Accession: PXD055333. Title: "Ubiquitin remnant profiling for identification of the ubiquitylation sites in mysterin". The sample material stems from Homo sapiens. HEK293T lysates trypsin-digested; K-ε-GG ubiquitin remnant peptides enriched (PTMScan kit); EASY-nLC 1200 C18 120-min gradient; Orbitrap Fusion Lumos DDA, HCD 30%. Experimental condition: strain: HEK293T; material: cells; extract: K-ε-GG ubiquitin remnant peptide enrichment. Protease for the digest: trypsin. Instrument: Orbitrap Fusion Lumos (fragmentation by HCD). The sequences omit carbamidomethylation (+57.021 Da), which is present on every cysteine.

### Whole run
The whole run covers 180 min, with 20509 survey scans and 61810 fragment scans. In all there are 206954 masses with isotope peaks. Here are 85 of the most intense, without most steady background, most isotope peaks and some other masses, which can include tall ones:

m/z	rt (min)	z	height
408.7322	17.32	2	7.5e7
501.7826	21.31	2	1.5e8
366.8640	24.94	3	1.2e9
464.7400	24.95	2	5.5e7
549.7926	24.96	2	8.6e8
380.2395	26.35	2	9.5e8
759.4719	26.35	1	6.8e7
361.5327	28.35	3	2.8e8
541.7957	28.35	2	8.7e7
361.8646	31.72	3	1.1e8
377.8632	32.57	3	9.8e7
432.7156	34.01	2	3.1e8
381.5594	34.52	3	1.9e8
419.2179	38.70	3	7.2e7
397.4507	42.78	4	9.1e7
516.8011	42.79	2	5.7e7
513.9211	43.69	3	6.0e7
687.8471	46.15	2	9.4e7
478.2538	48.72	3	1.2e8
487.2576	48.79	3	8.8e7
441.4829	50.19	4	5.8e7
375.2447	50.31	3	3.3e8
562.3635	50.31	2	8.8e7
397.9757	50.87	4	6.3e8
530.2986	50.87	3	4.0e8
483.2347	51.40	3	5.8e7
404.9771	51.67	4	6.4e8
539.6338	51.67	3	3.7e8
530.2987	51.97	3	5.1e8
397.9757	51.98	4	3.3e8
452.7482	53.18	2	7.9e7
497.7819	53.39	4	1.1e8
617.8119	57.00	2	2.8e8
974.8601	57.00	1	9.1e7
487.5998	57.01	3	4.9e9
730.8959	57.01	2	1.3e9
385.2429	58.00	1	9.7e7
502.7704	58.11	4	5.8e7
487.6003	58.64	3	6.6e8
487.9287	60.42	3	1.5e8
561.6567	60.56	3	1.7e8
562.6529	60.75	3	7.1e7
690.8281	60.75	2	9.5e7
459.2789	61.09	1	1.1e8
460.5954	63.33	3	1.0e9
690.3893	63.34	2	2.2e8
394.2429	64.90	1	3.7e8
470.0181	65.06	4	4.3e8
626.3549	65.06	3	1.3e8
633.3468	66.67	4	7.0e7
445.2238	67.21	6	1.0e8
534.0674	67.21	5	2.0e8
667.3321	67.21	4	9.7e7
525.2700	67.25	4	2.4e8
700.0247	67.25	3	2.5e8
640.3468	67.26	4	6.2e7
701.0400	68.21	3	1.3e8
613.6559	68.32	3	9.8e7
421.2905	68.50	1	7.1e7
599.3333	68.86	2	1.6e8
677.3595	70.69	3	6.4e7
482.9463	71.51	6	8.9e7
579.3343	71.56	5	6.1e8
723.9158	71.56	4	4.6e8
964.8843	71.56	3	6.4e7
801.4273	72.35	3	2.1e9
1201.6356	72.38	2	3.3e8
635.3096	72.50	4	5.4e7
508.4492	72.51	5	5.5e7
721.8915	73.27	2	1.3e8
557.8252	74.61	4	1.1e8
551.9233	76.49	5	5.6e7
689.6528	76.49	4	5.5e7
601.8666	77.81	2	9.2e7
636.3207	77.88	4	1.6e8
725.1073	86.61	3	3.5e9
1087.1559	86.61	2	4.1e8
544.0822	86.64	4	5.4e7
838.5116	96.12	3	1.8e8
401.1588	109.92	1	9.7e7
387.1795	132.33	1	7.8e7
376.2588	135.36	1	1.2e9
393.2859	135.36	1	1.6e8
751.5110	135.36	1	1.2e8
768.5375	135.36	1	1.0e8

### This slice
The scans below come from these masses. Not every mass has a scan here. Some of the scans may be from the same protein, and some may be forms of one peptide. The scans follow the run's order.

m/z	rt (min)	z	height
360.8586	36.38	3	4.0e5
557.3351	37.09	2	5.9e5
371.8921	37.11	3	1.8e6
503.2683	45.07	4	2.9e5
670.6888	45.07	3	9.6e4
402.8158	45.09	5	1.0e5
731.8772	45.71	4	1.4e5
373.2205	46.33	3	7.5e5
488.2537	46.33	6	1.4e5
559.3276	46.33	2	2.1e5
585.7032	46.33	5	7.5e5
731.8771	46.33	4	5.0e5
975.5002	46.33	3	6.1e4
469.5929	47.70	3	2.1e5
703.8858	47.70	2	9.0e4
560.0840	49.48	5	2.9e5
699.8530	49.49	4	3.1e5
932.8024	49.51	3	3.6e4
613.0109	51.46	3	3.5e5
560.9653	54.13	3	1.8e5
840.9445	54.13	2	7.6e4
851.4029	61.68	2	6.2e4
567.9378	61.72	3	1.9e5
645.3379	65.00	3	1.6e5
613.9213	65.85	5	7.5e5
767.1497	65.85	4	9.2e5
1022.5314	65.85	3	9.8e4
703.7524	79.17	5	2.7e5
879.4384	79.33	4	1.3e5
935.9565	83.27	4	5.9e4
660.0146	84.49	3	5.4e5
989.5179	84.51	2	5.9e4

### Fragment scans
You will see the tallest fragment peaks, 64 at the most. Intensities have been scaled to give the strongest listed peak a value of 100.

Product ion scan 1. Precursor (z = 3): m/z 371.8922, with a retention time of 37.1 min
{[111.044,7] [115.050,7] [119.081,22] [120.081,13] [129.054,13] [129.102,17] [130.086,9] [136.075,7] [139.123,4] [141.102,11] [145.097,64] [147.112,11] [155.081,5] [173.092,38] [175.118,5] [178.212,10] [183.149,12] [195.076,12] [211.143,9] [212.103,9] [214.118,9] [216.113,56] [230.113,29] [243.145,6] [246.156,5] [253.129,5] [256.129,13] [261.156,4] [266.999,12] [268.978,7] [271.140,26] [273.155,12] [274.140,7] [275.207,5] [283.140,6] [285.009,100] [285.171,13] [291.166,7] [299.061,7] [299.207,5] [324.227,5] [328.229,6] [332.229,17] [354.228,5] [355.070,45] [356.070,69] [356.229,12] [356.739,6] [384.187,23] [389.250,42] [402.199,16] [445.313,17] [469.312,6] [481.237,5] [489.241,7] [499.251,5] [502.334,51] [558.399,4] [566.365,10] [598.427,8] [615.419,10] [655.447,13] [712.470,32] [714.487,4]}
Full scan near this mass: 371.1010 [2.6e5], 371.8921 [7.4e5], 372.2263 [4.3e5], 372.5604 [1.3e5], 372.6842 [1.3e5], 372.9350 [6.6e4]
Best match: TATQPLLK[+114.0429]K (confidence 0.99)
Fragment ions:
129.102,y1-H2O
130.086,y1-NH3
145.097,a2
147.112,y1
155.081,b2-H2O
173.092,b2
256.129,b3-H2O
274.140,b3
324.227,int. PLL
356.739,y5++
384.187,b4-H2O
389.250,y2
402.199,b4
469.312,int. LLK[+114.0429]
481.237,b5-H2O
499.251,b5
502.334,y3
566.365,int. PLLK[+114.0429]
615.419,y4
712.470,y5

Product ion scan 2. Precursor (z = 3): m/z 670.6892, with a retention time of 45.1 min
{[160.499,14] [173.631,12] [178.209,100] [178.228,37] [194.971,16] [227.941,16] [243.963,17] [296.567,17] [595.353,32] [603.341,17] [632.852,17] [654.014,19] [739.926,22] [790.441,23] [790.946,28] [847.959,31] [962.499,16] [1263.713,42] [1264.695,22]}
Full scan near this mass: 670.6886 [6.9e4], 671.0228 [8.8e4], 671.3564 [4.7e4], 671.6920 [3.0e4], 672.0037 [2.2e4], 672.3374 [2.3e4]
Best match: SDLDTSKPLSEK[+114.0429]PITHK (confidence 0.90)
Fragment ions:
595.353,y5
603.341,y15+++
739.926,y12++
790.441,y13++
790.946,y13++ M+1
847.959,y14++
1263.713,y10

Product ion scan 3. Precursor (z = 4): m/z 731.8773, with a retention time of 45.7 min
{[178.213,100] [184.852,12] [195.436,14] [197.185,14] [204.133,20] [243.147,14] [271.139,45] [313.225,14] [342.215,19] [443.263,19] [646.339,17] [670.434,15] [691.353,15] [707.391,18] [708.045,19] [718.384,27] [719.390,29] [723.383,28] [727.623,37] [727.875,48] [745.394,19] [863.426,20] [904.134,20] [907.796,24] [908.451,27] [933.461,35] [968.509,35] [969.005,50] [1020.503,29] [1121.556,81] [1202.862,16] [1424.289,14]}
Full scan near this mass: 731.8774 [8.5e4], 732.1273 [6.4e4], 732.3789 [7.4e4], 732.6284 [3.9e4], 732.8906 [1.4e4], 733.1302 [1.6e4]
Best match: K[+114.0429]SDLDTSKPLSEKPITHKVEEEDGK (confidence 0.60); else KSDLDTSK[+114.0429]PLSEKPITHKVEEEDGK (confidence 0.25)
Fragment ions under the best match:
204.133,y2
271.139,b4-NH3++
691.353,y12++
707.391,b18+++
727.623,precursor-NH3++++
727.875,precursor-NH3++++ M+1
863.426,y15++
907.796,b23+++
933.461,y8
968.509,y17++
969.005,y17++ M+1

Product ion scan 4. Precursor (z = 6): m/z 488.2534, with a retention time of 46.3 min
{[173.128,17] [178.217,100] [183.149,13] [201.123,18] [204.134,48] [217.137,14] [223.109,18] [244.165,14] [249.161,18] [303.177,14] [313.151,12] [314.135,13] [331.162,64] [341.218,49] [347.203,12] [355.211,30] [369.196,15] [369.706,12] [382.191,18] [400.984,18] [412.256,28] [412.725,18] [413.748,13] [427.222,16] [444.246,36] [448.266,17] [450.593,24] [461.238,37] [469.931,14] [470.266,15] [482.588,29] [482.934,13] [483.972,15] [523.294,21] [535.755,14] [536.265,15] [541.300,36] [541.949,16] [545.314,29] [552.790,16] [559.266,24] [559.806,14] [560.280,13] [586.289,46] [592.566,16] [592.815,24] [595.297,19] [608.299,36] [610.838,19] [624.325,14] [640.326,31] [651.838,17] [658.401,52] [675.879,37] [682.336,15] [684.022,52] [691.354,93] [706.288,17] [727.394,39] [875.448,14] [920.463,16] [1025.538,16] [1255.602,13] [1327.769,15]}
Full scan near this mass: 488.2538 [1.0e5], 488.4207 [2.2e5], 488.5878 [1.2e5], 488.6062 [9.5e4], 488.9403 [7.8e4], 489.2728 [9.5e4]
Best match: KSDLDTSKPLSEK[+114.0429]PITHKVEEEDGK (confidence 0.90)
Fragment ions:
204.134,y2
313.151,b3-H2O
314.135,b3-NH3
331.162,b3
427.222,b4-NH3
444.246,b4
461.238,y12+++
535.755,y9++
541.949,y13+++
559.266,b5
586.289,y10++
682.336,y12-H2O++
684.022,y17+++
691.354,y12++
706.288,y6
875.448,b8
920.463,y15++
1025.538,y17++

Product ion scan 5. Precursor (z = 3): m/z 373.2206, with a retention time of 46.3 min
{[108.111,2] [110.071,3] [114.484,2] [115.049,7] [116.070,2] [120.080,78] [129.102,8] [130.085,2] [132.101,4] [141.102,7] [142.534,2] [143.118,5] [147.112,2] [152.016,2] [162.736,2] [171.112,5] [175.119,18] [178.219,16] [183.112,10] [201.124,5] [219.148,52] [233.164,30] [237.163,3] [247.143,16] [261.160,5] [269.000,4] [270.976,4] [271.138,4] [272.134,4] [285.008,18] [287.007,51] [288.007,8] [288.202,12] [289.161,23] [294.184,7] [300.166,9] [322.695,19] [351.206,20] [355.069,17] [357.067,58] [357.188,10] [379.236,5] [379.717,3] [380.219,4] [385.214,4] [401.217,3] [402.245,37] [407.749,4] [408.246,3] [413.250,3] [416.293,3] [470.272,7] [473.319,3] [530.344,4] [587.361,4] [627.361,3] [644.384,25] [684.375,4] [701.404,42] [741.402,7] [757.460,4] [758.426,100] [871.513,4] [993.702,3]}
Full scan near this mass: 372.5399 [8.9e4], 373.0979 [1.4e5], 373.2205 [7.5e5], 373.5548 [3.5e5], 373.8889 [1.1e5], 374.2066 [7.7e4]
Best match: VFIGGK[+114.0429]INR (confidence 0.99)
Fragment ions:
115.049,int. GG
120.080,imm F
143.118,int. IG-CO
171.112,int. IG
175.119,y1
219.148,a2
233.164,int. FI-CO
247.143,b2
261.160,int. FI
272.134,y2-NH3
289.161,y2
300.166,int. GK[+114.0429]
322.695,y4++
351.206,y5++
357.188,int. GGK[+114.0429]
379.717,y6++
402.245,y3
413.250,int. GK[+114.0429]I
470.272,int. K[+114.0429]IN
627.361,y4-NH3
644.384,y4
684.375,y5-NH3
701.404,y5
741.402,y6-NH3
758.426,y6
871.513,y7

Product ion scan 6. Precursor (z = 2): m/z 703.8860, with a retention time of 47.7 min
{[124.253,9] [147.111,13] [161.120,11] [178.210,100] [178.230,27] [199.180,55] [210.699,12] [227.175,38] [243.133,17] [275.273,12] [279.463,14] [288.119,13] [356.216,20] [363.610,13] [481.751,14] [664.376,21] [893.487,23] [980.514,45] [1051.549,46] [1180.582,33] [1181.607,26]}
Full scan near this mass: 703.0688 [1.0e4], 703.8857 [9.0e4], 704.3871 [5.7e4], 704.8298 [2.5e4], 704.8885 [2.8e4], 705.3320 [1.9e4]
Best match: LLEASTQFQK[+114.0429]K (confidence 0.95)
Fragment ions:
147.111,y1
199.180,a2
227.175,b2
243.133,int. LE
288.119,int. EAS
356.216,b3
481.751,y7-H2O++
664.376,y4
893.487,y6
980.514,y7
1051.549,y8
1180.582,y9

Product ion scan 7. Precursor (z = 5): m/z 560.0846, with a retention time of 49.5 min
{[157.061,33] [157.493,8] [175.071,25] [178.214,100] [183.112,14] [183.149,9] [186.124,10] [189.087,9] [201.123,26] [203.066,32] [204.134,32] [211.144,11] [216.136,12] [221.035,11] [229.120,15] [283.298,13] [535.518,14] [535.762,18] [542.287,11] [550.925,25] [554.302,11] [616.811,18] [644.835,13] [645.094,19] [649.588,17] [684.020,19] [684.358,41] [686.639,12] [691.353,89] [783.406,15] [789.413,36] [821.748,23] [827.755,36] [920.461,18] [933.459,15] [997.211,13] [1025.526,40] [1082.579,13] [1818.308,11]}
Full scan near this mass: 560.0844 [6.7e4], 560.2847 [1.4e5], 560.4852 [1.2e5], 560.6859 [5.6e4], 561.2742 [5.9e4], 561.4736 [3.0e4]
Compared with scan 4, the neutral mass is about 128.09 Da lighter. The peaks in common include that scan's y2, y9++, y12++, y15++, y17++ and y17+++. Moved by the same mass: that scan's b3 to 203.066 (b2 here).
Best match: SDLDTSKPLSEK[+114.0429]PITHKVEEEDGK (confidence 0.90)
Fragment ions:
175.071,a2
183.112,int. LS-H2O
183.149,int. PL-CO
186.124,y2-H2O
189.087,int. TS
201.123,int. LS
203.066,b2
204.134,y2
211.144,int. PL
216.136,int. SK
229.120,int. DL
535.762,y9++
684.020,y17+++
684.358,y17+++ M+1
691.353,y12++
789.413,y20+++
827.755,y21+++
920.461,y15++
933.459,y8
1025.526,y17++

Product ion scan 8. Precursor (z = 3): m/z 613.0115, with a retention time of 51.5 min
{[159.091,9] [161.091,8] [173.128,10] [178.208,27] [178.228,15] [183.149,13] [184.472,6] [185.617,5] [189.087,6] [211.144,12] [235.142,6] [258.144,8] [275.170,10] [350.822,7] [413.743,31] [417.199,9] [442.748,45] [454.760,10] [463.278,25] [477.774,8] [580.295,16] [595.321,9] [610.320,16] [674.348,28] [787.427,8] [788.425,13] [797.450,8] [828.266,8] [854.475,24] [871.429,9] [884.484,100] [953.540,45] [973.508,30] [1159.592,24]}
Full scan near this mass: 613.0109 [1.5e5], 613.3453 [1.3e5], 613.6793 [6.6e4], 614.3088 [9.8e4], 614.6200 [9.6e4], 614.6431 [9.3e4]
Best match: K[+114.0429]ESKGPIVPLNVADQK (confidence 0.55); else KESK[+114.0429]GPIVPLNVADQK (confidence 0.35)
Fragment ions under the best match:
183.149,int. PI-CO
211.144,int. PI
258.144,y2-NH3
275.170,y2
442.748,y8++
610.320,int. PLNVAD
674.348,y6
787.427,y7
854.475,b7
884.484,y8
953.540,b8

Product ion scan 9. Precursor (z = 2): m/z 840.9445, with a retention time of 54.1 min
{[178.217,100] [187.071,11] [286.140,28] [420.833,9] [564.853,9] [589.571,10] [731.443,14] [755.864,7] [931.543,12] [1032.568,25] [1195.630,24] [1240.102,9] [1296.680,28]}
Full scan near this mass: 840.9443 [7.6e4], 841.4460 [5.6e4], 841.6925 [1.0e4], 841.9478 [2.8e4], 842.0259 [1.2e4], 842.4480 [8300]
Best match: DAVVTYTAESK[+114.0429]GVVK (confidence 0.85)
Fragment ions:
187.071,b2
286.140,b3
731.443,y6
1032.568,y9
1195.630,y10
1296.680,y11

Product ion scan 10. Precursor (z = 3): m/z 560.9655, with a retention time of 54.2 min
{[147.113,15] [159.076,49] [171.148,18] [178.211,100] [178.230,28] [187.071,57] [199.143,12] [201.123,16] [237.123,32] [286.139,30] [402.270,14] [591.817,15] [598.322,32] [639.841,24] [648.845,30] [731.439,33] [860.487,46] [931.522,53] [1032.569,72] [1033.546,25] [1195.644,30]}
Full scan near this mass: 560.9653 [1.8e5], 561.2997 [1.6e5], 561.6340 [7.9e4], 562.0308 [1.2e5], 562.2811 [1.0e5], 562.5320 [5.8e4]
The same neutral mass as scan 9, in a different charge state and at about the same time. Recurring here: scan 9's b2, b3, y6, y9 and y10.
Best match: DAVVTYTAESK[+114.0429]GVVK (confidence 0.99)
Fragment ions:
147.113,y1
159.076,a2
171.148,int. VV-CO
187.071,b2
199.143,int. VV
201.123,int. VT
286.139,b3
402.270,y4
598.322,y10++
639.841,y11-H2O++
648.845,y11++
731.439,y6
860.487,y7
931.522,y8
1032.569,y9
1195.644,y10

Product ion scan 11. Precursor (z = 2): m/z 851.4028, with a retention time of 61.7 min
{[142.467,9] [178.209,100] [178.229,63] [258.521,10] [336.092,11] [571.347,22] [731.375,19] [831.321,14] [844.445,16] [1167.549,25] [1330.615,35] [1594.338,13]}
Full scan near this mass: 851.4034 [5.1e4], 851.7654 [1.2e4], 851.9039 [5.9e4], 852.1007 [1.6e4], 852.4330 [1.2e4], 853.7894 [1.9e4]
Best match: EK[+114.0429]YCYICPDIVK (confidence 0.90)
Fragment ions:
571.347,y5
731.375,y6
1167.549,y9
1330.615,y10

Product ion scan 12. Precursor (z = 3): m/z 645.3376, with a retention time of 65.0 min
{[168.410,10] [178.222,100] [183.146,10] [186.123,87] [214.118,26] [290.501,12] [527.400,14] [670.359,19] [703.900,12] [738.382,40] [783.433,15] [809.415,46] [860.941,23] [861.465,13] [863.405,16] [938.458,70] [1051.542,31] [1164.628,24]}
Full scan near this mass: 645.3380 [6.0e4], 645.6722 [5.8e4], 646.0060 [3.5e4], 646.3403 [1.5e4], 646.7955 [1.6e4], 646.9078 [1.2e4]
Best match: NVADQK[+114.0429]LLEASTQFQK (confidence 0.90)
Fragment ions:
186.123,a2
214.118,b2
738.382,y6
809.415,y7
860.941,y14++
938.458,y8
1051.542,y9
1164.628,y10

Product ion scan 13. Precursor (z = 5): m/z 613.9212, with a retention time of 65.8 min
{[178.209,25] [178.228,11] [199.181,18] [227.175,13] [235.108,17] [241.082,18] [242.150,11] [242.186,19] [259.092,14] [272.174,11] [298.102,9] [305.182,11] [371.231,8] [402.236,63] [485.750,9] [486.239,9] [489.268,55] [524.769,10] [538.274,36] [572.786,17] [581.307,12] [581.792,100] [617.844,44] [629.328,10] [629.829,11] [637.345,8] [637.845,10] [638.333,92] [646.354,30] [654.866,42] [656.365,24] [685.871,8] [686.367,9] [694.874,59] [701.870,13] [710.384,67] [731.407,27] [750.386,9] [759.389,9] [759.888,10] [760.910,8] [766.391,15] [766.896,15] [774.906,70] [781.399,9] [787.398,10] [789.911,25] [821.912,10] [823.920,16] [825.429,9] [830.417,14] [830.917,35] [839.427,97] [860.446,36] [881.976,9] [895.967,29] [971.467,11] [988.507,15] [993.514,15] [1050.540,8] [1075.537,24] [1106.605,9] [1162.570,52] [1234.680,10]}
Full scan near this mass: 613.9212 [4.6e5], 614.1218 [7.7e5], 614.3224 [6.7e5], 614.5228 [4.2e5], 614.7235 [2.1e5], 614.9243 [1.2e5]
Best match: LKEGLDISHLQGQEELLSSQEK[+114.0429]SPGTK (confidence 0.99)
Fragment ions:
199.181,int. LL-CO
227.175,int. LL
241.082,int. EE-H2O
242.150,int. LQ
242.186,b2
259.092,int. EE
305.182,y3
371.231,b3
402.236,y4
485.750,y8-H2O++
486.239,y8-NH3++
489.268,y5
538.274,y9++
572.786,y10-H2O++
581.792,y10++
617.844,b11++
629.328,y11-H2O++
629.829,y11-H2O++ M+1
637.345,b12-H2O++
637.845,b12-NH3++
638.333,y11++
646.354,b12++
656.365,b6
685.871,y12-H2O++
686.367,y12-NH3++
694.874,y12++
701.870,b13-NH3++
710.384,b13++
731.407,y6
750.386,y13-H2O++
759.389,y13++
759.888,y13++ M+1
766.391,y20+++
774.906,b14++
823.920,y14++
830.417,b15-H2O++
830.917,b15-NH3++
839.427,b15++
860.446,y7
895.967,b16++
988.507,y8
1075.537,y9
1162.570,y10
1234.680,b11

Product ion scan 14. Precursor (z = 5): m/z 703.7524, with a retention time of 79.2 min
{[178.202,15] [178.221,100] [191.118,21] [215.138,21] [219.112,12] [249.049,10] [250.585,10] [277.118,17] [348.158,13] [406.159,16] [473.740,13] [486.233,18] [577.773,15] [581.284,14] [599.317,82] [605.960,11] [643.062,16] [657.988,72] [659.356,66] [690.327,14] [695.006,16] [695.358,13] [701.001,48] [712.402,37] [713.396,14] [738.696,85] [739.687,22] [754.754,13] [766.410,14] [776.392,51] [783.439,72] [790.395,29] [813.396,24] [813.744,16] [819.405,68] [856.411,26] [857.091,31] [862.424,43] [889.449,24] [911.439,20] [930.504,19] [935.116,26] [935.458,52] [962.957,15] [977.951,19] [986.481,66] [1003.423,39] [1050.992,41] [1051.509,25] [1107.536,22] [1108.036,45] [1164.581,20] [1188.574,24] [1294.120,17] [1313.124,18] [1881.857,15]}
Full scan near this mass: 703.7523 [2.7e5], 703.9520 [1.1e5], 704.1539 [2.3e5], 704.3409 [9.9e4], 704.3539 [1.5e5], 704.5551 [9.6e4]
Best match: K[+114.0429]ENIIAFEEIIEPYRLHEDDKEQDIADK (confidence 0.90)
Fragment ions:
191.118,int. AF-CO
219.112,int. AF
277.118,int. FE
348.158,int. AFE
406.159,int. FEE
473.740,y8++
486.233,b3
599.317,b4
657.988,y16+++
701.001,y17+++
712.402,b5
738.696,y18+++
766.410,b6-NH3
776.392,y19+++
783.439,b6
819.405,y20+++
856.411,y14++
857.091,b20+++
862.424,y21+++
911.439,y22+++
930.504,b7
935.116,y23+++
935.458,y23+++ M+1
977.951,y16-NH3++
986.481,y16++
1050.992,y17++
1107.536,y18++
1108.036,y18++ M+1
1188.574,b9

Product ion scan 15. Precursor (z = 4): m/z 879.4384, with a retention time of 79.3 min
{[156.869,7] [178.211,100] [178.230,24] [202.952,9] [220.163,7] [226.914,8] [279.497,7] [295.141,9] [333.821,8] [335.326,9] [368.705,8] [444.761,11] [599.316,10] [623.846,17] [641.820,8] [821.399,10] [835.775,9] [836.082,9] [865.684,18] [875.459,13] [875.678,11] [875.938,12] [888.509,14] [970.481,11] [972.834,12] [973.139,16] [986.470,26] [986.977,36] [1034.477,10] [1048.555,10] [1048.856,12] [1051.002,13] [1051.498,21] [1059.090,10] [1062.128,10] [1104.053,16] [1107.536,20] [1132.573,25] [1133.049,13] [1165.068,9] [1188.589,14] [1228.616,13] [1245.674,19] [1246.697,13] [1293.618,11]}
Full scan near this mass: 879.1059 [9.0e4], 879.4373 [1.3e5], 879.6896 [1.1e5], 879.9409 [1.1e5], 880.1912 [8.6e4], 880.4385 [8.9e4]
Same neutral mass as scan 14, in a different charge state and at about the same time. Shared peaks include that scan's b4, b9, y16++, y17++ and y18++.
Best match: K[+114.0429]ENIIAFEEIIEPYRLHEDDKEQDIADK (confidence 0.60)
Fragment ions:
599.316,b4
986.470,y16++
986.977,y16++ M+1
1051.002,y17++
1051.498,y17++ M+1
1107.536,y18++
1188.589,b9
1228.616,y20++

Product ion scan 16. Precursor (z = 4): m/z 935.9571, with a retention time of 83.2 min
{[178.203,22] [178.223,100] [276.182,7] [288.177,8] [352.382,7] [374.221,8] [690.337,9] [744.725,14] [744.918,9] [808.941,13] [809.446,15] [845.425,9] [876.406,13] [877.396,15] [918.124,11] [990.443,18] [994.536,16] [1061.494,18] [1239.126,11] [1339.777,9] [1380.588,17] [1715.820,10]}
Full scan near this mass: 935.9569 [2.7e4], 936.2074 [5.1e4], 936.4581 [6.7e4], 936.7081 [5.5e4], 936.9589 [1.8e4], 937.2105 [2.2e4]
Best match: LLRPSLAELHDELEK[+114.0429]EPFEDGFANGEESTPTR (confidence 0.90)
Fragment ions:
690.337,y6
744.725,b18+++
808.941,b14++
809.446,b14++ M+1
876.406,y8
877.396,y16++
990.443,y9
994.536,b16++
1061.494,y10
1380.588,y13

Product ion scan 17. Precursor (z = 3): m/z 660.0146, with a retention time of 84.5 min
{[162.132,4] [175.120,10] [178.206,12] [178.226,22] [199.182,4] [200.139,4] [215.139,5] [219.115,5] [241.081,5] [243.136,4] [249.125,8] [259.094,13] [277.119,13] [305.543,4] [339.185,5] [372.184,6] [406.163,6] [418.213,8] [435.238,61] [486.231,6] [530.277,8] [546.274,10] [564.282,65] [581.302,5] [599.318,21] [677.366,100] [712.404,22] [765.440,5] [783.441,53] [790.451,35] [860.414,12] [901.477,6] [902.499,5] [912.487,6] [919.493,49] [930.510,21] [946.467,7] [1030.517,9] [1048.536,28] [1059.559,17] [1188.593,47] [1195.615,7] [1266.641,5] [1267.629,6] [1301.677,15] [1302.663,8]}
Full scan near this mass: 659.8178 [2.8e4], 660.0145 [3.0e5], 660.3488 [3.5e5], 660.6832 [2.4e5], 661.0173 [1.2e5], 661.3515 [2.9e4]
Compared with scan 14, this peptide measures about 1536.70 Da lighter. The peaks in common include that scan's b3, b4, b5, b6, b7 and b9. Moved by the same mass, divided by the ion's charge: that scan's y18++ to 339.185 (y5++ here).
Best match: K[+114.0429]ENIIAFEEIIEPYR (confidence 0.99)
Fragment ions:
175.120,y1
215.139,int. EI-CO
219.115,int. AF
241.081,int. EE-H2O
243.136,int. EI
249.125,int. FE-CO
259.094,int. EE
277.119,int. FE
339.185,y5++
406.163,int. FEE
418.213,y3-NH3
435.238,y3
486.231,b3
530.277,b8++
546.274,y4-H2O
564.282,y4
581.302,b4-H2O
599.318,b4
677.366,y5
712.404,b5
783.441,b6
790.451,y6
901.477,y7-H2O
919.493,y7
930.510,b7
1030.517,y8-H2O
1048.536,y8
1059.559,b8
1188.593,b9
1195.615,y9
1266.641,y10
1301.677,b10

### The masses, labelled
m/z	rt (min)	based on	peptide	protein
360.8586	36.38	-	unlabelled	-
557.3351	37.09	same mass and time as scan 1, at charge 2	TATQPLLK[+114.0429]K	SLC12A2
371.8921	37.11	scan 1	TATQPLLK[+114.0429]K	SLC12A2
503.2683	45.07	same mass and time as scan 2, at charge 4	SDLDTSKPLSEK[+114.0429]PITHK	SLC12A2
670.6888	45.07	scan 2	SDLDTSKPLSEK[+114.0429]PITHK	SLC12A2
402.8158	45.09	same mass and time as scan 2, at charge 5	SDLDTSKPLSEK[+114.0429]PITHK	SLC12A2
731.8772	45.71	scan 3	K[+114.0429]SDLDTSKPLSEKPITHKVEEEDGK (site uncertain)	SLC12A2
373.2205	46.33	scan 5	VFIGGK[+114.0429]INR	SLC12A2
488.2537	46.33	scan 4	KSDLDTSKPLSEK[+114.0429]PITHKVEEEDGK	SLC12A2
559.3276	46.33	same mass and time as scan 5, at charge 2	VFIGGK[+114.0429]INR	SLC12A2
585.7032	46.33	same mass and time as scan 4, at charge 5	KSDLDTSKPLSEK[+114.0429]PITHKVEEEDGK	SLC12A2
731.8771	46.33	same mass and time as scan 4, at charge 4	KSDLDTSKPLSEK[+114.0429]PITHKVEEEDGK	SLC12A2
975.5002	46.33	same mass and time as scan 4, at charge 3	KSDLDTSKPLSEK[+114.0429]PITHKVEEEDGK	SLC12A2
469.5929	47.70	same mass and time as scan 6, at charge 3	LLEASTQFQK[+114.0429]K	SLC12A2
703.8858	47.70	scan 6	LLEASTQFQK[+114.0429]K	SLC12A2
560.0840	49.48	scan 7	SDLDTSKPLSEK[+114.0429]PITHKVEEEDGK	SLC12A2
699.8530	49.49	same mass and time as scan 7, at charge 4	SDLDTSKPLSEK[+114.0429]PITHKVEEEDGK	SLC12A2
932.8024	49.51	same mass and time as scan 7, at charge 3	SDLDTSKPLSEK[+114.0429]PITHKVEEEDGK	SLC12A2
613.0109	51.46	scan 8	K[+114.0429]ESKGPIVPLNVADQK (site uncertain)	SLC12A2
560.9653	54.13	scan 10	DAVVTYTAESK[+114.0429]GVVK	SLC12A2
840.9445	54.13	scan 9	DAVVTYTAESK[+114.0429]GVVK	SLC12A2
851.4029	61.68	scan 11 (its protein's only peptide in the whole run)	EK[+114.0429]YCYICPDIVK	ACTR3C (or a close relative) (rests on one peptide)
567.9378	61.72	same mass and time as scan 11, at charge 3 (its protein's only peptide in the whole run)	EK[+114.0429]YCYICPDIVK	ACTR3C (or a close relative) (rests on one peptide)
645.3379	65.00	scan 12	NVADQK[+114.0429]LLEASTQFQK	SLC12A2
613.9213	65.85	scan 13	LKEGLDISHLQGQEELLSSQEK[+114.0429]SPGTK	SLC12A2
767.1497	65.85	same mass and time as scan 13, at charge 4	LKEGLDISHLQGQEELLSSQEK[+114.0429]SPGTK	SLC12A2
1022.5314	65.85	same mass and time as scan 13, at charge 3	LKEGLDISHLQGQEELLSSQEK[+114.0429]SPGTK	SLC12A2
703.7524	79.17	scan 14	K[+114.0429]ENIIAFEEIIEPYRLHEDDKEQDIADK	SLC12A2
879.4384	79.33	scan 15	K[+114.0429]ENIIAFEEIIEPYRLHEDDKEQDIADK (uncertain)	SLC12A2, if the peptide is right
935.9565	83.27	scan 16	LLRPSLAELHDELEK[+114.0429]EPFEDGFANGEESTPTR	SLC12A2
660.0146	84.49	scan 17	K[+114.0429]ENIIAFEEIIEPYR	SLC12A2
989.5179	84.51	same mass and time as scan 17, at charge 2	K[+114.0429]ENIIAFEEIIEPYR	SLC12A2

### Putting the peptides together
- Scans 1, 2, 3, 4, 5, 6, 7, 8, 9, 10, 12, 13, 14, 16 and 17: 13 peptides of Solute carrier family 12 member 2 (SLC12A2, P55011). These scans cover residues 238-284, 922-948, 959-1018, 1056-1064 and 1098-1125 of its 1212 residues. Scan 15 may belong here too.